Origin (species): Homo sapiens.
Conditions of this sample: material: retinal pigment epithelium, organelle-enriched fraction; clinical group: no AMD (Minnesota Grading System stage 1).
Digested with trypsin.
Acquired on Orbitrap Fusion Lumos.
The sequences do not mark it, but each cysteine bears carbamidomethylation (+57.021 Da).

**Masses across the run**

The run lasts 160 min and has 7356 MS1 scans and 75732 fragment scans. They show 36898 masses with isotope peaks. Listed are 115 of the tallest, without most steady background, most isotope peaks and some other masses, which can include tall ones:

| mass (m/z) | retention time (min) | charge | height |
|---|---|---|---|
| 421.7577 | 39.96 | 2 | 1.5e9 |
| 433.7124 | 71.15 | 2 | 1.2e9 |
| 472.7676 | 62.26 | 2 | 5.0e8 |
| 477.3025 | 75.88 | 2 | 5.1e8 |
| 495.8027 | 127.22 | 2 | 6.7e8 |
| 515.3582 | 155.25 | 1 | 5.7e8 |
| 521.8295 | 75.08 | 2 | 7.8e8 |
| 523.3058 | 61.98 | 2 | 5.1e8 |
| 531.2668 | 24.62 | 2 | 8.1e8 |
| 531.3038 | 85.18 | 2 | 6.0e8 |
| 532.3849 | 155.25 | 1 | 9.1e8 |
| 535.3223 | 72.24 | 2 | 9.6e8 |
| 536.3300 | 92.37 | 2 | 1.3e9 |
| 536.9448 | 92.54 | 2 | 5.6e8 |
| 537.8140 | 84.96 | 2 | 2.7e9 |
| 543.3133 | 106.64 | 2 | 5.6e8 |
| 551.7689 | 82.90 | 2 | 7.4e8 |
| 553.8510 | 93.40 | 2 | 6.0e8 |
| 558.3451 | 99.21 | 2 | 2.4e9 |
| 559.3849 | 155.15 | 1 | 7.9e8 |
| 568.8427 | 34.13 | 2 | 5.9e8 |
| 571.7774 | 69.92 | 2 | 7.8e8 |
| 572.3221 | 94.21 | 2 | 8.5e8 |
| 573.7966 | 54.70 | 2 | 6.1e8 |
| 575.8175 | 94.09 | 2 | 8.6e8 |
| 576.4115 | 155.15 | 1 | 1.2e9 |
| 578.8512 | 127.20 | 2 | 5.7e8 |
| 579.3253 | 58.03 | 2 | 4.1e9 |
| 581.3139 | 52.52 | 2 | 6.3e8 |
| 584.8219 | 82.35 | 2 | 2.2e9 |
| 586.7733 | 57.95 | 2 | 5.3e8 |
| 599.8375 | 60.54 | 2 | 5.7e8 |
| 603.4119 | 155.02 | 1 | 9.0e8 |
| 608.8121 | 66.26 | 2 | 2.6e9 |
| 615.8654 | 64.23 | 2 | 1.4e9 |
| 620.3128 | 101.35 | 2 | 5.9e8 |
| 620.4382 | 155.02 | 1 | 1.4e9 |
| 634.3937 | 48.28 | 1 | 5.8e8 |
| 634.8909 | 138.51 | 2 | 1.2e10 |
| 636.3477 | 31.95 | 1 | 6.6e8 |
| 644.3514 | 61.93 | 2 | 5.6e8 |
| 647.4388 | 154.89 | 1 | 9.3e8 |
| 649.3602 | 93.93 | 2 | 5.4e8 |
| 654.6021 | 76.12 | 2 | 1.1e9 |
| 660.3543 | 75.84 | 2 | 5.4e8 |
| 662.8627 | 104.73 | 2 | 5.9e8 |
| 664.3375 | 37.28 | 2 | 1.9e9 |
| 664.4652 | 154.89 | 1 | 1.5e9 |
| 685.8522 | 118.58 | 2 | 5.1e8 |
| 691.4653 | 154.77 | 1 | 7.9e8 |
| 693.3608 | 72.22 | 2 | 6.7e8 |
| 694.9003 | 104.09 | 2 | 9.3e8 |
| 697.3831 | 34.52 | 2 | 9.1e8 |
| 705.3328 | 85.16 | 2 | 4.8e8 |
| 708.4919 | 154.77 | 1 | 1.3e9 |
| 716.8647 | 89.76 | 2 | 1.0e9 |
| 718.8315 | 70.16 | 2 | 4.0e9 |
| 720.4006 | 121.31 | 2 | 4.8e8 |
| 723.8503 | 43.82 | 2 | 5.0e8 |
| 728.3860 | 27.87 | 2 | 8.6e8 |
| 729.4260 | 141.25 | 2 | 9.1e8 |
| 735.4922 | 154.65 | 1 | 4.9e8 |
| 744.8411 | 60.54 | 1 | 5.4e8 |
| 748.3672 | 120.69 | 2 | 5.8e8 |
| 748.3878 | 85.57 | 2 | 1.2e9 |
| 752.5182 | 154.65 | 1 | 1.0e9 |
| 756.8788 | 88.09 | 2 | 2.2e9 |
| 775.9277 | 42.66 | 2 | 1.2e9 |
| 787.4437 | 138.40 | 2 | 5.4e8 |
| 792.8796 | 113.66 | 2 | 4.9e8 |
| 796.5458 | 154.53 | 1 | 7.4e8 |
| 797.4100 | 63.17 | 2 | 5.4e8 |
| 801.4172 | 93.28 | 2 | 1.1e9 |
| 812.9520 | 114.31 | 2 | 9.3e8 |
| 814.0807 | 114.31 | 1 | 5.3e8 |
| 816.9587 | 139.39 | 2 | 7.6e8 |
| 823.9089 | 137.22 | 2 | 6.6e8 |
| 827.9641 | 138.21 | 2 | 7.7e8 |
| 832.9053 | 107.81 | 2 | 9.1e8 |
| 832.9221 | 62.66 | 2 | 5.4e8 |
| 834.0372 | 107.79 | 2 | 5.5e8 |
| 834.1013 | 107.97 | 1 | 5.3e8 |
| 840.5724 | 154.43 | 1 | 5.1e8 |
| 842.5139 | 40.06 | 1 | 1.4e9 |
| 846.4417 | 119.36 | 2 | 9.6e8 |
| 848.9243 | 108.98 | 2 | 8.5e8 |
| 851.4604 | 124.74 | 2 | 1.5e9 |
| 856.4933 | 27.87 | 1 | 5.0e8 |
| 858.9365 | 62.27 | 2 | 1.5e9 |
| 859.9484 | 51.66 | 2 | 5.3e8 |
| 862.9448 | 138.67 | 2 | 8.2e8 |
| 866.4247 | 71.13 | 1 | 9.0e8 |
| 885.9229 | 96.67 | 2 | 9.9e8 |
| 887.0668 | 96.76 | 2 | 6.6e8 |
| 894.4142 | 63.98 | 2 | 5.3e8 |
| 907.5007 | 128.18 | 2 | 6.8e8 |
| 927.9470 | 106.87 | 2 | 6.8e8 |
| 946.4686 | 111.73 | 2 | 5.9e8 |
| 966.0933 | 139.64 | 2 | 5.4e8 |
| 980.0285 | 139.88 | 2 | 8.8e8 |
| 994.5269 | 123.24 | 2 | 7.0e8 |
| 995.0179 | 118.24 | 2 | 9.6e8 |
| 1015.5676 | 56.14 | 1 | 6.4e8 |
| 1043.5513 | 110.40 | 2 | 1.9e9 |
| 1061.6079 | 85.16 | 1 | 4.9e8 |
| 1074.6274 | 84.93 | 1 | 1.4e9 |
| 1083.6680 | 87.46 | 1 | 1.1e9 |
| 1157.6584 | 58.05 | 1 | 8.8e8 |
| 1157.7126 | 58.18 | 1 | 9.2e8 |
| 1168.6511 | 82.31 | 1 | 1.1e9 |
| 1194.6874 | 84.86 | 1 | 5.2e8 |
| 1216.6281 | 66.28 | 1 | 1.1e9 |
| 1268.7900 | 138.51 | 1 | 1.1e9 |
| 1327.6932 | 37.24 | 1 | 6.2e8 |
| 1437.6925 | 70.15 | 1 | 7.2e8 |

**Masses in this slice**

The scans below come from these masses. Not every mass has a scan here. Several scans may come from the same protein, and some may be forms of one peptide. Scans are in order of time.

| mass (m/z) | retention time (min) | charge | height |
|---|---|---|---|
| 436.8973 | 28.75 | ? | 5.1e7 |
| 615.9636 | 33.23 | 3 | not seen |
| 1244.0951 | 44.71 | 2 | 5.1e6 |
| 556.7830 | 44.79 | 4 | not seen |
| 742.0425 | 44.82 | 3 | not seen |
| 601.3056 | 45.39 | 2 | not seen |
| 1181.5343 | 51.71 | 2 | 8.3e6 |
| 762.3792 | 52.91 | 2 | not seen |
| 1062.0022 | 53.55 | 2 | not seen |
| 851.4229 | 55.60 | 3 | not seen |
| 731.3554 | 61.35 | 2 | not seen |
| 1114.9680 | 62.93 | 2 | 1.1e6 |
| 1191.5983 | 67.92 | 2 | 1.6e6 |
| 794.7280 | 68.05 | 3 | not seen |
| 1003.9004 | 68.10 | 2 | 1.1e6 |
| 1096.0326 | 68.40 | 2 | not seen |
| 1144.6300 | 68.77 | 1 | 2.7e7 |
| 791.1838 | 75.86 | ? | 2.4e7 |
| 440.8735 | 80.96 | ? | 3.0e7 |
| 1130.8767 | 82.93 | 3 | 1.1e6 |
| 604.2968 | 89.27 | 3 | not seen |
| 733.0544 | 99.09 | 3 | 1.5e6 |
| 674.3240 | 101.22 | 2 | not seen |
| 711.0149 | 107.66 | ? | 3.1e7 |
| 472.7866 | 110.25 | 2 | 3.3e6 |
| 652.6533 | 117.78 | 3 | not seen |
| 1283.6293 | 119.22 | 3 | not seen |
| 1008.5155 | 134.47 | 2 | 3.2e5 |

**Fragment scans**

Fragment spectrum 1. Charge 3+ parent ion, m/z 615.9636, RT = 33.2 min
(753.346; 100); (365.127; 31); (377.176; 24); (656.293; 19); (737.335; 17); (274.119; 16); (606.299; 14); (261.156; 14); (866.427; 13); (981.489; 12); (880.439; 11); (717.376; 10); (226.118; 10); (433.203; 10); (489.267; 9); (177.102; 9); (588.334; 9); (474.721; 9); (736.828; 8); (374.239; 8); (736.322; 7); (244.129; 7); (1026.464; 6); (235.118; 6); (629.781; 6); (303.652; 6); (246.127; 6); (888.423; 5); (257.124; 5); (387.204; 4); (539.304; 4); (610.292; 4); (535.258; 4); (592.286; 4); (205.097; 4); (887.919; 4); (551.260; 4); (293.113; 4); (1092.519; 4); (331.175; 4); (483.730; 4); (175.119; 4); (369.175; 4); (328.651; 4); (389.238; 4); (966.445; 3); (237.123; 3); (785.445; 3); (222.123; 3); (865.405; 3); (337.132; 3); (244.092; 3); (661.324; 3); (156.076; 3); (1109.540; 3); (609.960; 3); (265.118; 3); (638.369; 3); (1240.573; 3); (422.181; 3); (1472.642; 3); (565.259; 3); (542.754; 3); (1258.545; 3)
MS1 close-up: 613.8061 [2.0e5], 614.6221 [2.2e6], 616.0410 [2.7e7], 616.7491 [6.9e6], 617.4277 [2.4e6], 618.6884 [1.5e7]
ID: AGDKPHMQTYEVDLNK - 99%
Protein: Succinate dehydrogenase [ubiquinone] iron-sulfur subunit, mitochondrial (SDHB, P21912)
Explained peaks: y2 at 261.156; y3 at 374.239; y4 at 489.267; y5 at 588.334; y6 at 717.376; y7 at 880.439; y8 at 981.489; y9 at 1109.540; y10 at 1240.573; y15^2+ at 887.919; y15^3+ at 592.286; b3 at 244.092; b6 at 606.299; b6^2+ at 303.652; b7 at 737.335; b7^2+ at 369.175; b8 at 865.405; b8^2+ at 433.203; b9 at 966.445; b9^2+ at 483.730; b10^2+ at 565.259; b11 at 1258.545; b11^2+ at 629.781; b13 at 1472.642; b13^2+ at 736.828; y2-NH3 at 244.129; y9-NH3 at 1092.519; b5-H2O^2+ at 226.118; b9-H2O^2+ at 474.721; precursor-H2O^3+ at 609.960; precursor-NH3^3+ at 610.292; y15^2+ 13C at 888.423
Probable second peptide in the scan: GFCLPPHCSR, 2+, precursor 615.78. Ions: y1 at 175.119; b2 at 205.097; b3 at 365.127; y3 at 422.181; y5 at 656.293; y6 at 753.346; y7 at 866.427; y8 at 1026.464

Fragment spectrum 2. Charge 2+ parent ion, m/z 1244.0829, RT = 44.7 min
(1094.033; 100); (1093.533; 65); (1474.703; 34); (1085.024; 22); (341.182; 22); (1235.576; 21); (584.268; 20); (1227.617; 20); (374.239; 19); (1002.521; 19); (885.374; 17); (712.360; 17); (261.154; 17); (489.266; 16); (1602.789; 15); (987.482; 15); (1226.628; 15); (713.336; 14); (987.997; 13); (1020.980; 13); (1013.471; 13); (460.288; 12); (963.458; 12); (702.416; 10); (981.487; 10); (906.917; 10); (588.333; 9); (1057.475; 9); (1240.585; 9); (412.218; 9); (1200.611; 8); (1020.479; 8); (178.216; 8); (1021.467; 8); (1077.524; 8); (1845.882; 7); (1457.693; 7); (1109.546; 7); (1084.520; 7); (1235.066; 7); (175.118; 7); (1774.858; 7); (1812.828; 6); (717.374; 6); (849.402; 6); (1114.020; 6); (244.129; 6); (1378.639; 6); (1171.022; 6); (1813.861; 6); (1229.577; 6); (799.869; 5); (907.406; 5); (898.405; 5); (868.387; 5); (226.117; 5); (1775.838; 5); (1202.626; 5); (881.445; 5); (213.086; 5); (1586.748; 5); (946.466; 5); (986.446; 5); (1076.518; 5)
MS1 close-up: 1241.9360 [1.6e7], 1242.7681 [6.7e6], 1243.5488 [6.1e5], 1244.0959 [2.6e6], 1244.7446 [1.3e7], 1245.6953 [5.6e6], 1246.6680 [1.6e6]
Compared with scan 1, this peptide measures about 641.28 Da heavier. Recurring here: scan 1's y2, y3, y4, y5, y6, y8, y9 and y10. Shifted by that mass, divided by the ion's charge: scan 1's b3 to 885.374 (b8 here), b7 to 1378.639 (b12 here), b13^2+ to 1057.475 (b18^2+ here).
ID: WDPDKAGDKPHMQTYEVDLNK - 99%
Protein: Succinate dehydrogenase [ubiquinone] iron-sulfur subunit, mitochondrial (SDHB, P21912)
Explained peaks: y2 at 261.154; y3 at 374.239; y4 at 489.266; y5 at 588.333; y6 at 717.374; y8 at 981.487; y9 at 1109.546; y10 at 1240.585; y12 at 1474.703; y13 at 1602.789; y15 at 1774.858; y16 at 1845.882; y17^2+ at 987.482; y19^2+ at 1093.533; b6 at 713.336; b8 at 885.374; b9 at 1013.471; b12 at 1378.639; b18^2+ at 1057.475; b19^2+ at 1114.020; b20^2+ at 1171.022; y2-NH3 at 244.129; y12-NH3 at 1457.693; y19-H2O^2+ at 1084.520; y19-NH3^2+ at 1085.024; b11-H2O at 1229.577; precursor-H2O^2+ at 1235.066; precursor-NH3^2+ at 1235.576; internal DP at 213.086; internal PDK at 341.182; internal PDKA at 412.218; internal PDKAGD at 584.268; y19^2+ 13C at 1094.033

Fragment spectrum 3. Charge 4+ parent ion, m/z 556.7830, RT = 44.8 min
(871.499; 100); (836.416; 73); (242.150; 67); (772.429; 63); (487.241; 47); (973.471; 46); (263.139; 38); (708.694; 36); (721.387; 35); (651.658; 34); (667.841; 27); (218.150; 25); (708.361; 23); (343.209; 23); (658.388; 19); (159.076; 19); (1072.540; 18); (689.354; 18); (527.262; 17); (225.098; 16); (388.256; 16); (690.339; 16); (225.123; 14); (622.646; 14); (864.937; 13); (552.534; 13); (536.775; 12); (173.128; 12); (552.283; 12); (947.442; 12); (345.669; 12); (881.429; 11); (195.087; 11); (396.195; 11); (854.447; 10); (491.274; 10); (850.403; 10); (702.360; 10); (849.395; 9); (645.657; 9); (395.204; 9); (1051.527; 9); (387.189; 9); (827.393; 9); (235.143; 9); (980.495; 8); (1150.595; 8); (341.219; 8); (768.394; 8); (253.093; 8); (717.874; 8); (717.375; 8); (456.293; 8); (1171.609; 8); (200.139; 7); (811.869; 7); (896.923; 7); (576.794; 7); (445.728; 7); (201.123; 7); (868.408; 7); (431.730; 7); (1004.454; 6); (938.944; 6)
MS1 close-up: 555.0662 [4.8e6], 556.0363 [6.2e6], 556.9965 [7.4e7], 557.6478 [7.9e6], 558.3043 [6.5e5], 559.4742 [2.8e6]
ID: TGISHGHTVYVVHDGFEGLAK - 99%
Protein: ATP-dependent 6-phosphofructokinase, liver type (PFKL, P17858)
Explained peaks: y2 at 218.150; y4 at 388.256; y7 at 721.387; y8 at 836.416; y9 at 973.471; y9^2+ at 487.241; y10 at 1072.540; y10^2+ at 536.775; y11 at 1171.609; y12^2+ at 667.841; y13^2+ at 717.375; y16^2+ at 864.937; y17^3+ at 622.646; y18^3+ at 651.658; y19^3+ at 689.354; y20^3+ at 708.361; b2 at 159.076; b7^2+ at 345.669; b8^2+ at 396.195; b9^2+ at 445.728; b10^2+ at 527.262; b11^2+ at 576.794; b18^2+ at 947.442; y2-H2O at 200.139; y2-NH3 at 201.123; b8-H2O^2+ at 387.189; precursor-H2O^4+ at 552.283; internal HG at 195.087; internal SH at 225.098; internal VY-CO at 235.143; internal GLA at 242.150; internal HD at 253.093; internal VY at 263.139; internal GISH at 395.204; precursor-H2O^4+ 13C at 552.534; y20^3+ 13C at 708.694; y13^2+ 13C at 717.874

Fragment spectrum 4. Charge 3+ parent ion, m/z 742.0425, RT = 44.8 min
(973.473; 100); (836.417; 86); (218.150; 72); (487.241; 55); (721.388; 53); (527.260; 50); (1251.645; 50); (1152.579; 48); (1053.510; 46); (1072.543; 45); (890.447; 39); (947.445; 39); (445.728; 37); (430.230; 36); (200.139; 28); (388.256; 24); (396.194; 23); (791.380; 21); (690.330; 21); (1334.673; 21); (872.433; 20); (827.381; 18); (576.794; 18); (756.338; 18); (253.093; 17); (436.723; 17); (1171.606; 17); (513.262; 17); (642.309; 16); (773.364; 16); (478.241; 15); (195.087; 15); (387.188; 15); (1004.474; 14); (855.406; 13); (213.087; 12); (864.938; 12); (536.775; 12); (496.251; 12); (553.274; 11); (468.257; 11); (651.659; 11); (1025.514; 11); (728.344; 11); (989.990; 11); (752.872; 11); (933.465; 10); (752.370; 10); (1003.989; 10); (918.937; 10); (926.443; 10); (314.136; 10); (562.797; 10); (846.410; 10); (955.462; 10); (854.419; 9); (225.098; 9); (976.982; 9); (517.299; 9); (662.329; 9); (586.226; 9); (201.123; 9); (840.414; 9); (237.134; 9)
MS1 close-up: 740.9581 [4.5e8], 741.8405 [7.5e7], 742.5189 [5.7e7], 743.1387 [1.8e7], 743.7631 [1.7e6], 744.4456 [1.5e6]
The same neutral mass as scan 3, at another charge and at about the same time. Recurring here: that scan's y8, y9, y9^2+, y10, y10^2+, y11, y16^2+ and y18^3+.
ID: TGISHGHTVYVVHDGFEGLAK - 99%
Protein: ATP-dependent 6-phosphofructokinase, liver type (PFKL, P17858)
Explained peaks: y2 at 218.150; y4 at 388.256; y5 at 517.299; y7 at 721.388; y8 at 836.417; y9 at 973.473; y9^2+ at 487.241; y10 at 1072.543; y10^2+ at 536.775; y11 at 1171.606; y12 at 1334.673; y16^2+ at 864.938; y17^2+ at 933.465; y18^2+ at 976.982; y18^3+ at 651.659; b5 at 496.251; b6 at 553.274; b7 at 690.330; b8 at 791.380; b8^2+ at 396.194; b9 at 890.447; b9^2+ at 445.728; b10 at 1053.510; b10^2+ at 527.260; b11 at 1152.579; b11^2+ at 576.794; b12 at 1251.645; b14^2+ at 752.370; b16^2+ at 854.419; b17^2+ at 918.937; b18^2+ at 947.445; b19^2+ at 1003.989; y2-H2O at 200.139; y2-NH3 at 201.123; y9-H2O at 955.462; b5-H2O at 478.241; b8-H2O at 773.364; b8-H2O^2+ at 387.188; b9-H2O at 872.433; b9-H2O^2+ at 436.723; a5 at 468.257; a10 at 1025.514; internal HG at 195.087; internal SH at 225.098; internal VH at 237.134; internal HD at 253.093; b14^2+ 13C at 752.872

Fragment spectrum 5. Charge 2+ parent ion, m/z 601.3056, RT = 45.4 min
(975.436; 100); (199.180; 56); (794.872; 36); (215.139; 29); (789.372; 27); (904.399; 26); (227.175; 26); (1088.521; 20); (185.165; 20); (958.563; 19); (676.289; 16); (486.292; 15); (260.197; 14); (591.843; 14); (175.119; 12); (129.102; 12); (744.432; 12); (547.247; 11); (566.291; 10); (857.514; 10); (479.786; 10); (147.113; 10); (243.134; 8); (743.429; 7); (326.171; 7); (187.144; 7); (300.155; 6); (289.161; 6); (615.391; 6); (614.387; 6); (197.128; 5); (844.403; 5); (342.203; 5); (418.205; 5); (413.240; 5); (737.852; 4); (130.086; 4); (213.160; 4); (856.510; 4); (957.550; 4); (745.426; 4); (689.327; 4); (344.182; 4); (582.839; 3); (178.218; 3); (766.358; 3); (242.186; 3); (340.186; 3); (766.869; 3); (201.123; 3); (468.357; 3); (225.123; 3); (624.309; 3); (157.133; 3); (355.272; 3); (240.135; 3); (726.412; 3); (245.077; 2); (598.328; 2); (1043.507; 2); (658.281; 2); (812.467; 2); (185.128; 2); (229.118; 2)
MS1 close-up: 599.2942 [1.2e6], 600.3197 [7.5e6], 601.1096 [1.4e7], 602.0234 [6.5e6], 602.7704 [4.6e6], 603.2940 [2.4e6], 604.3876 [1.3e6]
ID: ILADLEEENR - 99%
Protein: Dystrophin (DMD, P11532)
Explained peaks: y1 at 175.119; y2 at 289.161; y3 at 418.205; y4 at 547.247; y5 at 676.289; y6 at 789.372; y7 at 904.399; y8 at 975.436; y9 at 1088.521; b2 at 227.175; b4 at 413.240; y5-H2O at 658.281; a2 at 199.180; internal LA-CO at 157.133; internal LA at 185.128; internal DL-CO at 201.123; internal DL at 229.118; internal LAD at 300.155
Probable second peptide in the scan: ELTLEKPELK, 2+, precursor 600.35. Ions: y1 at 147.113; b2 at 243.134; y2 at 260.197; b3 at 344.182; y4 at 486.292; y5 at 614.387; y6 at 743.429; y7 at 856.510

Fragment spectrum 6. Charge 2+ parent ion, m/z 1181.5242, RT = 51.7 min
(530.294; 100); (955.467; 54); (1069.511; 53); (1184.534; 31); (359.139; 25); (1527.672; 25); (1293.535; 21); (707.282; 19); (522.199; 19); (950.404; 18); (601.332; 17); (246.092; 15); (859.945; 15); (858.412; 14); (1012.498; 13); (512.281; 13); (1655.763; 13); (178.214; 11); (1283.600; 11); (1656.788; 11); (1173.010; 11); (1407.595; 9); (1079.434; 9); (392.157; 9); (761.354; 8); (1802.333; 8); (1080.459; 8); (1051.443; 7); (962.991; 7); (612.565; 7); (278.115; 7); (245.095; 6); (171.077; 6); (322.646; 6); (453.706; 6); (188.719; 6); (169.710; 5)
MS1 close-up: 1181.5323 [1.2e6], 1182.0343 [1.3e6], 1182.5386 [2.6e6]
ID: [+42.0106]-AMNYNAKDEVDGGPPCAPGGTAK - 99%
Protein: Cell cycle control protein 50A (TMEM30A, Q9NV96)
Explained peaks: y6 at 530.294; y7 at 601.332; y8 at 761.354; y9 at 858.412; y10 at 955.467; y11 at 1012.498; y12 at 1069.511; y13 at 1184.534; y14 at 1283.600; y16 at 1527.672; y17 at 1655.763; b2 at 245.095; b3 at 359.139; b4 at 522.199; b6 at 707.282; b8 at 950.404; b9 at 1079.434; b11 at 1293.535; b13 at 1407.595; y6-H2O at 512.281; a9 at 1051.443; precursor-NH3^2+ at 1173.010; internal MN at 246.092; internal NY at 278.115; internal NYN at 392.157

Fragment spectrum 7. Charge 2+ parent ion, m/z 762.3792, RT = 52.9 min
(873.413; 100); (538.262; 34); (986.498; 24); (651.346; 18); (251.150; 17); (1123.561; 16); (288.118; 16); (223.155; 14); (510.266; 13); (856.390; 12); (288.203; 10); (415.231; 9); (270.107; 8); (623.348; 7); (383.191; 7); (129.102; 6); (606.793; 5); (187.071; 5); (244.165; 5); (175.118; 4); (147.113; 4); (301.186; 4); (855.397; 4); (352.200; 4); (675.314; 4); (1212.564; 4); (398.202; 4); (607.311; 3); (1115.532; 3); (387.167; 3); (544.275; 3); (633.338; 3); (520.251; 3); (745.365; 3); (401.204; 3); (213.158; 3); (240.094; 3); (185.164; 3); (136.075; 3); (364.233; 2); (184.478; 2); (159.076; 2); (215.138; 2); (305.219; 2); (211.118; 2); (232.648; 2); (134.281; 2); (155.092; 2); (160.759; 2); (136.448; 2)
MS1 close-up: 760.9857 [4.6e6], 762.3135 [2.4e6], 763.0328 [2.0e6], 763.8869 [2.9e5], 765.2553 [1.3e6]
ID: GETIHIPTMENGPK - 99%
Protein: Branched-chain-amino-acid aminotransferase, cytosolic (BCAT1, P54687)
Explained peaks: y1 at 147.113; y2 at 244.165; y3 at 301.186; y4 at 415.231; y5 at 544.275; y6 at 675.314; y8 at 873.413; y9 at 986.498; y10 at 1123.561; b2 at 187.071; b3 at 288.118; b4 at 401.204; b5 at 538.262; b6 at 651.346; y1-H2O at 129.102; y4-NH3 at 398.202; y8-H2O at 855.397; y8-NH3 at 856.390; b3-H2O at 270.107; b4-H2O at 383.191; b5-H2O at 520.251; b6-H2O at 633.338; a2 at 159.076; a5 at 510.266; a6 at 623.348; internal TI at 215.138; internal IH-CO at 223.155; internal IH at 251.150; internal TIH at 352.200; internal IHI at 364.233

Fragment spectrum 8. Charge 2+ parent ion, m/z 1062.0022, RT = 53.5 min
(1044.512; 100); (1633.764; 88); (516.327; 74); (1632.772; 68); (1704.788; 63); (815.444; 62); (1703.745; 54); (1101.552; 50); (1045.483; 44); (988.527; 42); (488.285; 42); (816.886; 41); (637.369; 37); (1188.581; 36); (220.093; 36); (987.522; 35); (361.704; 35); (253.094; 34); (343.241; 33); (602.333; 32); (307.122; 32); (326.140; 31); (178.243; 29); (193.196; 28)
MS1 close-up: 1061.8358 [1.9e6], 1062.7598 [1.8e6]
ID: VLFRPSDTANSSNQDALSSN - 90%
Protein: ER membrane protein complex subunit 5 (MMGT1, Q8N4V1)
Explained peaks: y2 at 220.093; y3 at 307.122; b4 at 516.327; b7 at 815.444; b9 at 987.522; b10 at 1101.552; b11 at 1188.581; b15 at 1632.772; b15^2+ at 816.886; b9 13C at 988.527; b15 13C at 1633.764

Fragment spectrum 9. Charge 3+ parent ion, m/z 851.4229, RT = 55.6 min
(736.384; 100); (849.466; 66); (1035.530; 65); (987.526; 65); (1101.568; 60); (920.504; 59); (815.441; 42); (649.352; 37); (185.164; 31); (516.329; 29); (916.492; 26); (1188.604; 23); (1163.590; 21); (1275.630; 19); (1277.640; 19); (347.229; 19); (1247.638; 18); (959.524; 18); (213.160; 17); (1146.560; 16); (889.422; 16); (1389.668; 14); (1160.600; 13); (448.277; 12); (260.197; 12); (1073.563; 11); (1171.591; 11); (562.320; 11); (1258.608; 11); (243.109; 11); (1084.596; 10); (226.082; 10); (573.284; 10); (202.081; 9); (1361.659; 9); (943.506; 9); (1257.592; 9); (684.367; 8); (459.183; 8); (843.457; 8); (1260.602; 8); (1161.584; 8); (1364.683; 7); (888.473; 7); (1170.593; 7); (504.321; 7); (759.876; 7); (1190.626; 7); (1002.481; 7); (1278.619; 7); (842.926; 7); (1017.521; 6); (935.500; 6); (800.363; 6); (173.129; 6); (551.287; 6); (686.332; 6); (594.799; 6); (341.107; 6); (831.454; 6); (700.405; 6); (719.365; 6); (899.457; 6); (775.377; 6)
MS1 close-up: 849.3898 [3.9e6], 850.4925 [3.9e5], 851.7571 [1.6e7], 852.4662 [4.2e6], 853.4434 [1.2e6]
Against scan 8, the neutral mass is about 429.26 Da heavier. The peaks in common include scan 8's b4, b7, b9, b10 and b11. Moved by the same mass: that scan's y2 to 649.352 (y6 here), y3 to 736.384 (y7 here).
ID: VLFRPSDTANSSNQDALSSNTSLK - 99%
Protein: ER membrane protein complex subunit 5 (MMGT1, Q8N4V1)
Explained peaks: y2 at 260.197; y3 at 347.229; y4 at 448.277; y5 at 562.320; y6 at 649.352; y7 at 736.384; y8 at 849.466; y9 at 920.504; y10 at 1035.530; y11 at 1163.590; y12 at 1277.640; b2 at 213.160; b4 at 516.329; b7 at 815.441; b8 at 916.492; b9 at 987.526; b10 at 1101.568; b10^2+ at 551.287; b11 at 1188.604; b11^2+ at 594.799; b12 at 1275.630; b13 at 1389.668; y8-H2O at 831.454; y10-H2O at 1017.521; y11-NH3 at 1146.560; y12-NH3 at 1260.602; b8-NH3 at 899.457; b11-H2O at 1170.593; b12-NH3 at 1258.608; b13-H2O^2+ at 686.332; a2 at 185.164; a9 at 959.524; a11 at 1160.600; a12 at 1247.638; internal NS at 202.081; internal NQ at 243.109

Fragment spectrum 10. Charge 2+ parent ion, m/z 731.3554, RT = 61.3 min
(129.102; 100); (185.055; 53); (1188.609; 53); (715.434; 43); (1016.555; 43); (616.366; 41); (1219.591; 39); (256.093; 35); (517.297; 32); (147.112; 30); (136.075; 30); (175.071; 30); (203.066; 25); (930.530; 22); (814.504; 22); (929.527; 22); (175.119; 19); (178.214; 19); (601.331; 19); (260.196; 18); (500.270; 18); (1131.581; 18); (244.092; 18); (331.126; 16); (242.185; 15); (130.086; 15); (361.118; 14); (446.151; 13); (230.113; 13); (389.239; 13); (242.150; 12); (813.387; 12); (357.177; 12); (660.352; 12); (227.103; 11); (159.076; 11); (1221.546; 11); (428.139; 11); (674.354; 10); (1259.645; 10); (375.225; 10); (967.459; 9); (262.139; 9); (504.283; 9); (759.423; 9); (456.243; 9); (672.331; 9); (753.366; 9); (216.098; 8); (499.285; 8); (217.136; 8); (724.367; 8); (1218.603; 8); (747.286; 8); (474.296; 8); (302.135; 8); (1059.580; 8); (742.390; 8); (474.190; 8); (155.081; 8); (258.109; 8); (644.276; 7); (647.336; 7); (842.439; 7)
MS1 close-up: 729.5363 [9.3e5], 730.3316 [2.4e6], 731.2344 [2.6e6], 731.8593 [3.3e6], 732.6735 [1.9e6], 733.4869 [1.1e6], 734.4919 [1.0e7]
ID: DSAGDSDVVVQELK - 99%
Protein: Acetyl-coenzyme A synthetase 2-like, mitochondrial (ACSS1, Q9NUB1)
Explained peaks: y1 at 147.112; y2 at 260.196; y3 at 389.239; y4 at 517.297; y5 at 616.366; y6 at 715.434; y7 at 814.504; y8 at 929.527; y9 at 1016.555; y10 at 1131.581; y11 at 1188.609; y12 at 1259.645; b2 at 203.066; b4 at 331.126; b5 at 446.151; y1-H2O at 129.102; y1-NH3 at 130.086; y4-H2O at 499.285; y4-NH3 at 500.270; b2-H2O at 185.055; b3-H2O at 256.093; b5-H2O at 428.139; a2 at 175.071; internal SA at 159.076; internal SAG at 216.098; internal QE-CO at 230.113; internal AGD at 244.092; internal QE at 258.109; internal SDV at 302.135; internal VQE at 357.177; internal VVQE at 456.243; y8 13C at 930.530
Probable second peptide in the scan: LKCEAVVADVLDK, 2+, precursor 730.39. Ions: b2 at 242.185; y2 at 262.139; y3 at 375.225; y6 at 660.352; y7 at 759.423; y11 at 1218.603

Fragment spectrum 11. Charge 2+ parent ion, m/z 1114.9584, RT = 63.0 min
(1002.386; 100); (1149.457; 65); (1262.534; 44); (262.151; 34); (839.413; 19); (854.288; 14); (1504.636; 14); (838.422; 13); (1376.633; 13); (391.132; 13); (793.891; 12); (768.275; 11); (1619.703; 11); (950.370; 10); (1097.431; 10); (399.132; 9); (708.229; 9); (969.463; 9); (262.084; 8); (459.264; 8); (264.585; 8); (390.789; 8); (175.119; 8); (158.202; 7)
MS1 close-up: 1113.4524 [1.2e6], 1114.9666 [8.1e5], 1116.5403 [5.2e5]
ID: TCEGYNEIIFPHCACDSR - 99%
Protein: Sorting nexin-27 (SNX27, Q96L92)
Explained peaks: y1 at 175.119; y2 at 262.151; y6 at 768.275; y8 at 1002.386; y9 at 1149.457; y10 at 1262.534; b2 at 262.084; b3 at 391.132; b7 at 854.288; b6-NH3 at 708.229

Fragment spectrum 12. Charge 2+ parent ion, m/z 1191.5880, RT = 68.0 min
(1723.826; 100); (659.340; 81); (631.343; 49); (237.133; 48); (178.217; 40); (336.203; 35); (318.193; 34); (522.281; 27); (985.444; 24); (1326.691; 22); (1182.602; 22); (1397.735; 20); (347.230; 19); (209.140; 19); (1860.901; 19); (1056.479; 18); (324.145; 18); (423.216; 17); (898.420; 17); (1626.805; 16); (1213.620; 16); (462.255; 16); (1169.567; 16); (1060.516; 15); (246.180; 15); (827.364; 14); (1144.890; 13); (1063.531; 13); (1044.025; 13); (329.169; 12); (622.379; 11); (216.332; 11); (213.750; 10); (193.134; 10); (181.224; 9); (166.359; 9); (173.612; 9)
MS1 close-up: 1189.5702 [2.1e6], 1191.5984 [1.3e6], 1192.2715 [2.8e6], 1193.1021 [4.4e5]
ID: HVVWHPSQELLASASYDDTVK - 99%
Protein: Probable cytosolic iron-sulfur protein assembly protein CIAO1 (CIAO1, O76071)
Explained peaks: y2 at 246.180; y3 at 347.230; y4 at 462.255; y7 at 827.364; y8 at 898.420; y9 at 985.444; y10 at 1056.479; y11 at 1169.567; y15 at 1626.805; y16 at 1723.826; y17 at 1860.901; b2 at 237.133; b3 at 336.203; b4 at 522.281; b5 at 659.340; b10 at 1213.620; b11 at 1326.691; b12 at 1397.735; b3-H2O at 318.193; a2 at 209.140; a5 at 631.343; precursor-H2O^2+ at 1182.602; internal WH at 324.145; internal VWH at 423.216

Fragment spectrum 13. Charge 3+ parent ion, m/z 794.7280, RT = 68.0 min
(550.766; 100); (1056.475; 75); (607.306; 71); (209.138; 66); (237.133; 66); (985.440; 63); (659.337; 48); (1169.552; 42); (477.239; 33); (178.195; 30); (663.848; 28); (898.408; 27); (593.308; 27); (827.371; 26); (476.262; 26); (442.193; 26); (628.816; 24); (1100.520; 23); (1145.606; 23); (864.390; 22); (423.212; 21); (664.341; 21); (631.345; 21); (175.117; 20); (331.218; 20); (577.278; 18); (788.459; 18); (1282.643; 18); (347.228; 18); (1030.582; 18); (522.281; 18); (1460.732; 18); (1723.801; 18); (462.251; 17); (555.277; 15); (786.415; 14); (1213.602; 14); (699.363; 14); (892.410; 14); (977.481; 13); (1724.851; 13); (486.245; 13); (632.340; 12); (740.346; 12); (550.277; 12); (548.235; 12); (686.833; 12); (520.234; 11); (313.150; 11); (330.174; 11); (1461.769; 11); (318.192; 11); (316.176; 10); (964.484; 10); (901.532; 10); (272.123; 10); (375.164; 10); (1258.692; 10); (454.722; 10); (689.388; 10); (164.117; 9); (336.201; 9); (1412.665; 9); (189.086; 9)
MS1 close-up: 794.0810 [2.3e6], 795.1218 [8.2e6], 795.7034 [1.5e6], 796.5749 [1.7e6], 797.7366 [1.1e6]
The same neutral mass as scan 12, at another charge and at about the same time. The peaks in common include that scan's b10, y3, y4, y7, y8, y9, y10 and y11.
ID: HVVWHPSQELLASASYDDTVK - 99%
Protein: Probable cytosolic iron-sulfur protein assembly protein CIAO1 (CIAO1, O76071)
Explained peaks: y3 at 347.228; y4 at 462.251; y5 at 577.278; y6 at 740.346; y7 at 827.371; y8 at 898.408; y9 at 985.440; y10 at 1056.475; y11 at 1169.552; y12 at 1282.643; b2 at 237.133; b3 at 336.201; b4 at 522.281; b5 at 659.337; b5^2+ at 330.174; b8^2+ at 486.245; b9 at 1100.520; b9^2+ at 550.766; b10 at 1213.602; b10^2+ at 607.306; b11^2+ at 663.848; b12^2+ at 699.363; y10-NH3^2+ at 520.234; b3-H2O at 318.192; b8-H2O^2+ at 477.239; a2 at 209.138; a5 at 631.345; internal PSQ at 313.150; internal VWH at 423.212; internal PSQE at 442.193; internal PSQEL at 555.277

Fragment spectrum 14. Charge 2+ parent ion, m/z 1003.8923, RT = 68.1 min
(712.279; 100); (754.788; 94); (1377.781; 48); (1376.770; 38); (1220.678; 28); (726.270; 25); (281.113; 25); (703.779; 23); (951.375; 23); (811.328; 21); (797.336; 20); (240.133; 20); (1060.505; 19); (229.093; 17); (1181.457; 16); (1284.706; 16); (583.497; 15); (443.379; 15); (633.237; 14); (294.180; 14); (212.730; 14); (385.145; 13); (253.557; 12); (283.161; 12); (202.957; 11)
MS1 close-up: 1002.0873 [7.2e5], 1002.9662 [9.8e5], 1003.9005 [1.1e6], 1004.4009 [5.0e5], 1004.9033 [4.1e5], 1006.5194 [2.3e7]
ID: no peptide assigned

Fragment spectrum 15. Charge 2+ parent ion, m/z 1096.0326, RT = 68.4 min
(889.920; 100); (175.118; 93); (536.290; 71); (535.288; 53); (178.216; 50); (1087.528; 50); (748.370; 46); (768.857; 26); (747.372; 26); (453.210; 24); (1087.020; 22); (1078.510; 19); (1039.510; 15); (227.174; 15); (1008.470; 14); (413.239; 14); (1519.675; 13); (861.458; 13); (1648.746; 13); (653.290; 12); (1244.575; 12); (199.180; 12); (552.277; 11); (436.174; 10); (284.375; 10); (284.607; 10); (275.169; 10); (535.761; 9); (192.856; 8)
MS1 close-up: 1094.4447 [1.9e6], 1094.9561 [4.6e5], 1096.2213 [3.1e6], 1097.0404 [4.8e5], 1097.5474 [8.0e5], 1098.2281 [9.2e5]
Relative to scan 5, the neutral mass is about 989.45 Da heavier. The peaks in common include that scan's b2, b4 and y1.
ID: ILADLEEENRNLQAEYDR - 90%
Protein: Dystrophin (DMD, P11532)
Explained peaks: y1 at 175.118; y3 at 453.210; y5 at 653.290; y8 at 1008.470; y12^2+ at 768.857; y14^2+ at 889.920; b2 at 227.174; b4 at 413.239; y12-NH3 at 1519.675; a2 at 199.180; precursor-H2O^2+ at 1087.020; precursor-NH3^2+ at 1087.528

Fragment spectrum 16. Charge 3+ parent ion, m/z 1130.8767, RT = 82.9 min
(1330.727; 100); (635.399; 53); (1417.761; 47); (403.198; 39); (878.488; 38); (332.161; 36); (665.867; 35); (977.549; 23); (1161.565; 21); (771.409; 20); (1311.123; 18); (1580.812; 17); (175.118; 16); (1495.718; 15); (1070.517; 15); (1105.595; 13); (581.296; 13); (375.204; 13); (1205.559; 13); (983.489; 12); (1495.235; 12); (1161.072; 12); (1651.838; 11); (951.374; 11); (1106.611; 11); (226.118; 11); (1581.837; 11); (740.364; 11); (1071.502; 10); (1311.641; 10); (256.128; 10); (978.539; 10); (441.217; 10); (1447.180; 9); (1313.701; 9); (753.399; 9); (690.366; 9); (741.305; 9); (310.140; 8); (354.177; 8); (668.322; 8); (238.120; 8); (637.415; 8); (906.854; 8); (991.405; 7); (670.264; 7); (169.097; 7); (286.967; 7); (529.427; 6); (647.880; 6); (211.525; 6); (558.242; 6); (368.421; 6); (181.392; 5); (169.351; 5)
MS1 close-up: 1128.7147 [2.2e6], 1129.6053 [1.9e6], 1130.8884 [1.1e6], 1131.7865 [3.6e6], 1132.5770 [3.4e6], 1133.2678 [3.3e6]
ID: APYAPGTLPDSPPDSGSEAYSPQQVNEPHLLR - 90%
Protein: Myelin regulatory factor (MYRF, Q9Y2G1)
Explained peaks: y1 at 175.118; y5 at 635.399; y7 at 878.488; y8 at 977.549; y9 at 1105.595; y11 at 1330.727; y11^2+ at 665.867; y12 at 1417.761; y13 at 1580.812; y14 at 1651.838; y21^2+ at 1161.072; b2 at 169.097; b3 at 332.161; b4 at 403.198; b8 at 771.409; b10 at 983.489; b11 at 1070.517; y11-NH3 at 1313.701; b8-H2O at 753.399; a4 at 375.204; internal PQ at 226.118; internal PGT-H2O at 238.120; internal PGT at 256.128; internal PPD at 310.140; internal PQQ at 354.177; internal PGTLPD at 581.296; y21^2+ 13C at 1161.565

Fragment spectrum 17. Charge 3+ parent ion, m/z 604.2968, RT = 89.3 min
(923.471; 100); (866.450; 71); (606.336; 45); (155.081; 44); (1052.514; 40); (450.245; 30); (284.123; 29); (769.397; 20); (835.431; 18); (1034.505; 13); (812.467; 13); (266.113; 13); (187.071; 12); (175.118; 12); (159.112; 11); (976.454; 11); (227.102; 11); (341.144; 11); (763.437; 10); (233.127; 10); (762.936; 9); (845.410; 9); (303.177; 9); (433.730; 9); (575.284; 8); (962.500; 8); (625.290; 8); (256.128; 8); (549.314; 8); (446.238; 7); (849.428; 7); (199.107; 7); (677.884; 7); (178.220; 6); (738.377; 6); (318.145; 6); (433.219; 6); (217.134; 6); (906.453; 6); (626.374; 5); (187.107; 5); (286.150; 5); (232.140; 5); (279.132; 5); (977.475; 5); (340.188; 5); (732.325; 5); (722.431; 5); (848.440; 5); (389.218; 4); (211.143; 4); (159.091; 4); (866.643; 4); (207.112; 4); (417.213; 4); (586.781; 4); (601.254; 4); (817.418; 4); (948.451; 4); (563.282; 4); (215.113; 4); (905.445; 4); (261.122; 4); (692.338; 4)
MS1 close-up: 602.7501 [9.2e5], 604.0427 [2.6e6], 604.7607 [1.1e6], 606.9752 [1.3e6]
ID: SFPRDELMPLESAYR - 90%
Protein: Cartilage-associated protein (CRTAP, O75718)
Explained peaks: y1 at 175.118; y5 at 625.290; y6 at 738.377; y7 at 835.431; y14^3+ at 575.284; b6 at 732.325; b7 at 845.410; b8 at 976.454; y7-H2O at 817.418; y8-H2O at 948.451; a2 at 207.112

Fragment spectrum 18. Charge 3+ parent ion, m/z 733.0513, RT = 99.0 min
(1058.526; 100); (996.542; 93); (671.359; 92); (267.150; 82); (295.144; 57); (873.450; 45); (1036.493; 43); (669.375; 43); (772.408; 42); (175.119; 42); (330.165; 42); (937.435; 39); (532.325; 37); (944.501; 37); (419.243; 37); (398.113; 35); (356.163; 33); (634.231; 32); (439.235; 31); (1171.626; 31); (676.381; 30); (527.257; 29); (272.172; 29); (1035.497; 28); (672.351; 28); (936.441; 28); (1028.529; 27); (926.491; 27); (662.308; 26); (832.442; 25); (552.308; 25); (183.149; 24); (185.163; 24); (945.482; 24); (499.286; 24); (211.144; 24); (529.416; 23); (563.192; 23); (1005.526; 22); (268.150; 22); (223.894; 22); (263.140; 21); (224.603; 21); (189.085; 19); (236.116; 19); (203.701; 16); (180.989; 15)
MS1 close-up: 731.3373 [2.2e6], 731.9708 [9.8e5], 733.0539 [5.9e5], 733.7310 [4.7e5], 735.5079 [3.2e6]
ID: TSLHLLMETLNATTPHYVR - 99%
Protein: Unconventional myosin-Vb (MYO5B, Q9ULV0)
Explained peaks: y1 at 175.119; y5 at 671.359; y6 at 772.408; y7 at 873.450; y8 at 944.501; y9 at 1058.526; y10 at 1171.626; b2 at 189.085; b4 at 439.235; b5 at 552.308; y8-H2O at 926.491; y17-NH3^2+ at 996.542

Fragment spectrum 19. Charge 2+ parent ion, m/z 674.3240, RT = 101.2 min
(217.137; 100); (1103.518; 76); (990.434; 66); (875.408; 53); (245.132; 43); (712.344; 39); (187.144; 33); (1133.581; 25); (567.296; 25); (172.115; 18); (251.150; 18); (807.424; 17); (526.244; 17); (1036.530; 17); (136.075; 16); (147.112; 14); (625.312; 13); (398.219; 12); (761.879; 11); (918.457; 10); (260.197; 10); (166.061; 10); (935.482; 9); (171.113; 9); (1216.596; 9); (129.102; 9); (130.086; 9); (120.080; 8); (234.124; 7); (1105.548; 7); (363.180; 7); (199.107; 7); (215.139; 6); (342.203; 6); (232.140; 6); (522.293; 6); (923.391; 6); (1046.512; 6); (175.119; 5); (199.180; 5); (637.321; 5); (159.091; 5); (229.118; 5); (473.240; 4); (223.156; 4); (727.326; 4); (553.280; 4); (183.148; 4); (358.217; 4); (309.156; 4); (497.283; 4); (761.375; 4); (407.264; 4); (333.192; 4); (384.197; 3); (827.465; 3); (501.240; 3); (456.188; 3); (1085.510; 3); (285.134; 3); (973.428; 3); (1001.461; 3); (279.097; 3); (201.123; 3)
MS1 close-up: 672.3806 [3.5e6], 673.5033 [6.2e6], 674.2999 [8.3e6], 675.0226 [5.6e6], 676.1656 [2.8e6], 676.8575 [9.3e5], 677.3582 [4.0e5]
ID: MLLDYSVYMGR - 99%
Protein: Testis-expressed protein 2 (TEX2, Q8IWB9)
Explained peaks: y1 at 175.119; y2 at 232.140; y3 at 363.180; y4 at 526.244; y5 at 625.312; y6 at 712.344; y7 at 875.408; y8 at 990.434; y9 at 1103.518; y10 at 1216.596; b2 at 245.132; b3 at 358.217; b4 at 473.240; y9-H2O at 1085.510; a2 at 217.137; internal LD-CO at 201.123; internal LD at 229.118; internal DY at 279.097; internal LLD at 342.203; Imm-Y at 136.075

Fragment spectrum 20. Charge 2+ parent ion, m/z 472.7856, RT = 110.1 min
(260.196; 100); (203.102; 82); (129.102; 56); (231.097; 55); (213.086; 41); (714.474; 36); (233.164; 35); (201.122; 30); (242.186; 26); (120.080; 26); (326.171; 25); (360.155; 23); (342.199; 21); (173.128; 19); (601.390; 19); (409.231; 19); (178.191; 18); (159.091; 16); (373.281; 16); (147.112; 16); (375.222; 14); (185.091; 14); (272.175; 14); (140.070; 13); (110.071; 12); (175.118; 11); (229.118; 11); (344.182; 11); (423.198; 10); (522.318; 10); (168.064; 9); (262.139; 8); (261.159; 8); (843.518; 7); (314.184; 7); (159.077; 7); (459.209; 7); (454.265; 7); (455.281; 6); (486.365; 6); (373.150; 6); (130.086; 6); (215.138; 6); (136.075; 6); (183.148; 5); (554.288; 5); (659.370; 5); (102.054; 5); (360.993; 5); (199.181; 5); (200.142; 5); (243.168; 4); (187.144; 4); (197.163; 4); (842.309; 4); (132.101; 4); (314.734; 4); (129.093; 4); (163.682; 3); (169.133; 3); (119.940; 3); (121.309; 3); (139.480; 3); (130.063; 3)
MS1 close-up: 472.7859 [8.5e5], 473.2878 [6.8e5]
ID: TELDILKL - 99%
Protein: Lysophospholipase-like protein 1 (LYPLAL1, Q5VWZ2)
Explained peaks: y1 at 132.101; y2 at 260.196; y3 at 373.281; y4 at 486.365; y5 at 601.390; y6 at 714.474; y7 at 843.518; b2 at 231.097; b3 at 344.182; b4 at 459.209; y2-H2O at 242.186; y2-NH3 at 243.168; b2-H2O at 213.086; b3-H2O at 326.171; a2 at 203.102; internal LD-CO at 201.122; internal LD at 229.118; internal LDI at 342.199; Imm-E at 102.054

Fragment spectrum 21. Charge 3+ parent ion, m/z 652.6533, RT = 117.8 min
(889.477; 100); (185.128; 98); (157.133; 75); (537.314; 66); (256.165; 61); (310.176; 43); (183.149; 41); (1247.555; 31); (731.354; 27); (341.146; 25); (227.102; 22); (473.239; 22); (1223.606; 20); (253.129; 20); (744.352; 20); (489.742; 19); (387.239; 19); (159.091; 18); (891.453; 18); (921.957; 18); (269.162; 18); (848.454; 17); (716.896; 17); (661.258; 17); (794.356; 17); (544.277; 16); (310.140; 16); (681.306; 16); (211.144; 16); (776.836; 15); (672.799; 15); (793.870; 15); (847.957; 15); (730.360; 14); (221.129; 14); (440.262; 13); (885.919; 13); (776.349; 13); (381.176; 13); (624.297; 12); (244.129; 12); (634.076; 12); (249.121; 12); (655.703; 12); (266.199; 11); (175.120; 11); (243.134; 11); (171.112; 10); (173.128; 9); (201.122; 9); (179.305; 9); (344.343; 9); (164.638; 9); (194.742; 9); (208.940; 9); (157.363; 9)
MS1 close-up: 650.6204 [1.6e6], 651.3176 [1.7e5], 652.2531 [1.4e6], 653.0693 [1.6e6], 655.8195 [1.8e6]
ID: LAALPENPPAIDWAYYK with an aluminium ion in place of three protons (+23.958 Da) (unlocalised) - 90%
Protein: ATP synthase peripheral stalk subunit d, mitochondrial (ATP5PD, O75947)
Explained peaks: y2 at 310.176; y3 at 473.239; y4 at 544.277; y5 at 730.360; y11^2+ at 681.306; y13^2+ at 794.356; b2 at 185.128; b3 at 256.165; y11-NH3^2+ at 672.799; a2 at 157.133; internal PEN at 341.146; Imm-W at 159.091

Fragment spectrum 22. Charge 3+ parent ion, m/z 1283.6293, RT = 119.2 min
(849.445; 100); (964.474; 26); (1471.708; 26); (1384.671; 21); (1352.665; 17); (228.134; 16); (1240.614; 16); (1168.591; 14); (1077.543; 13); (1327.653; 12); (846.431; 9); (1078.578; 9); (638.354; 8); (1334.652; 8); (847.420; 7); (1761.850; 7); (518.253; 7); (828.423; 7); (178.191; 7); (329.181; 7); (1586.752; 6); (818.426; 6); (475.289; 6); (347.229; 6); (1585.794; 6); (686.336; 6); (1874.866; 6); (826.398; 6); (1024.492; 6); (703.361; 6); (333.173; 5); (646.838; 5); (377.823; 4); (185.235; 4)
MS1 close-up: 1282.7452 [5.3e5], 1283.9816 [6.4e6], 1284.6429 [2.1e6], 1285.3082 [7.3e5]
ID: VQTPPWHPPGAPSPGLLQDSDSLSGSYLDPNYQSIK - 90%
Protein: Myelin regulatory factor (MYRF, Q9Y2G1)
Explained peaks: y3 at 347.229; y4 at 475.289; y5 at 638.354; y7 at 849.445; y8 at 964.474; y9 at 1077.543; y10 at 1240.614; y11 at 1327.653; y12 at 1384.671; y13 at 1471.708; b2 at 228.134; b3 at 329.181; b7 at 846.431; b11 at 1168.591; b13 at 1352.665; b7-H2O at 828.423; b13-H2O at 1334.652; a7 at 818.426; internal PPWH at 518.253

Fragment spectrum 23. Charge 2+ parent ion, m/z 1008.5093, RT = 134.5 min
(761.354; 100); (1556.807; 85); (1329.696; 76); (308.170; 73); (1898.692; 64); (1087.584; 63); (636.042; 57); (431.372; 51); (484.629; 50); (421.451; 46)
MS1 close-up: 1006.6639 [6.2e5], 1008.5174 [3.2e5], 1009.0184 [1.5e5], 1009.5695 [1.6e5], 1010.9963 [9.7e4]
ID: SWSVNLDQLLVSAGDQQR - 60%
Protein: PDZ domain-containing protein 2 (PDZD2, O15018), if the peptide is right
Explained peaks: y7 at 761.354; y12 at 1329.696; y14 at 1556.807

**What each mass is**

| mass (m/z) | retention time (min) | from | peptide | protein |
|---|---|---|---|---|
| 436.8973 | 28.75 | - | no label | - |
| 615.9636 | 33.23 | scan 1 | AGDKPHMQTYEVDLNK | SDHB |
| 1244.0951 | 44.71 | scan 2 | WDPDKAGDKPHMQTYEVDLNK | SDHB |
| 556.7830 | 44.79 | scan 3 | TGISHGHTVYVVHDGFEGLAK | PFKL |
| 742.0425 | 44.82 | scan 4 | TGISHGHTVYVVHDGFEGLAK | PFKL |
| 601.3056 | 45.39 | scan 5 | ILADLEEENR | DMD |
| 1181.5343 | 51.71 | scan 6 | [+42.0106]-AMNYNAKDEVDGGPPCAPGGTAK | TMEM30A |
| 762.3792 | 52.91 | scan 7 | GETIHIPTMENGPK | BCAT1 |
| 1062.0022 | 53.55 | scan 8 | VLFRPSDTANSSNQDALSSN | MMGT1 |
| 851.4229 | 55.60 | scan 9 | VLFRPSDTANSSNQDALSSNTSLK | MMGT1 |
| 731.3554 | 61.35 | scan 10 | DSAGDSDVVVQELK | ACSS1 |
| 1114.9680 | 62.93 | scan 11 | TCEGYNEIIFPHCACDSR | SNX27 |
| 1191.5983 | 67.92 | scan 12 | HVVWHPSQELLASASYDDTVK | CIAO1 |
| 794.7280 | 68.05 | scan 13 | HVVWHPSQELLASASYDDTVK | CIAO1 |
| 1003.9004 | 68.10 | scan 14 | no label | - |
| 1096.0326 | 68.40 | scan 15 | ILADLEEENRNLQAEYDR | DMD |
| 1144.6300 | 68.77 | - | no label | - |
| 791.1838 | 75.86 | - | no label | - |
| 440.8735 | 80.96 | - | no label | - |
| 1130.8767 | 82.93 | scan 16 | APYAPGTLPDSPPDSGSEAYSPQQVNEPHLLR | MYRF |
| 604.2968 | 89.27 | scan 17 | SFPRDELMPLESAYR | CRTAP |
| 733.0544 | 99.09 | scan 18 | TSLHLLMETLNATTPHYVR | MYO5B |
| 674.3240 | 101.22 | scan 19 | MLLDYSVYMGR | TEX2 |
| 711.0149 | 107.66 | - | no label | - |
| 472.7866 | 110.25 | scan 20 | TELDILKL | LYPLAL1 |
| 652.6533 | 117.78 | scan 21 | LAALPENPPAIDWAYYK and an aluminium ion in place of three protons (+23.958 Da), position not fixed by the fragments | ATP5PD |
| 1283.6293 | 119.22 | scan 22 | VQTPPWHPPGAPSPGLLQDSDSLSGSYLDPNYQSIK | MYRF |
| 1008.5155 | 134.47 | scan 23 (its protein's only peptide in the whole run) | SWSVNLDQLLVSAGDQQR (uncertain) | PDZD2, if the peptide is right (rests on one peptide) |

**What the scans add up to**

- Scans 1 and 2: 2 peptides of Succinate dehydrogenase [ubiquinone] iron-sulfur subunit, mitochondrial (SDHB, P21912). These scans cover residues 47-67 of its 280 residues.
- Scans 5 and 15: 2 peptides of Dystrophin (DMD, P11532). These scans cover residues 3509-3526 of its 3685 residues.
- Scans 8 and 9: 2 peptides of ER membrane protein complex subunit 5 (MMGT1, Q8N4V1). These scans cover residues 99-122 of its 131 residues.
- Scans 16 and 22: 2 peptides of Myelin regulatory factor (MYRF, Q9Y2G1). These scans cover residues 128-159 and 317-352 of its 1151 residues.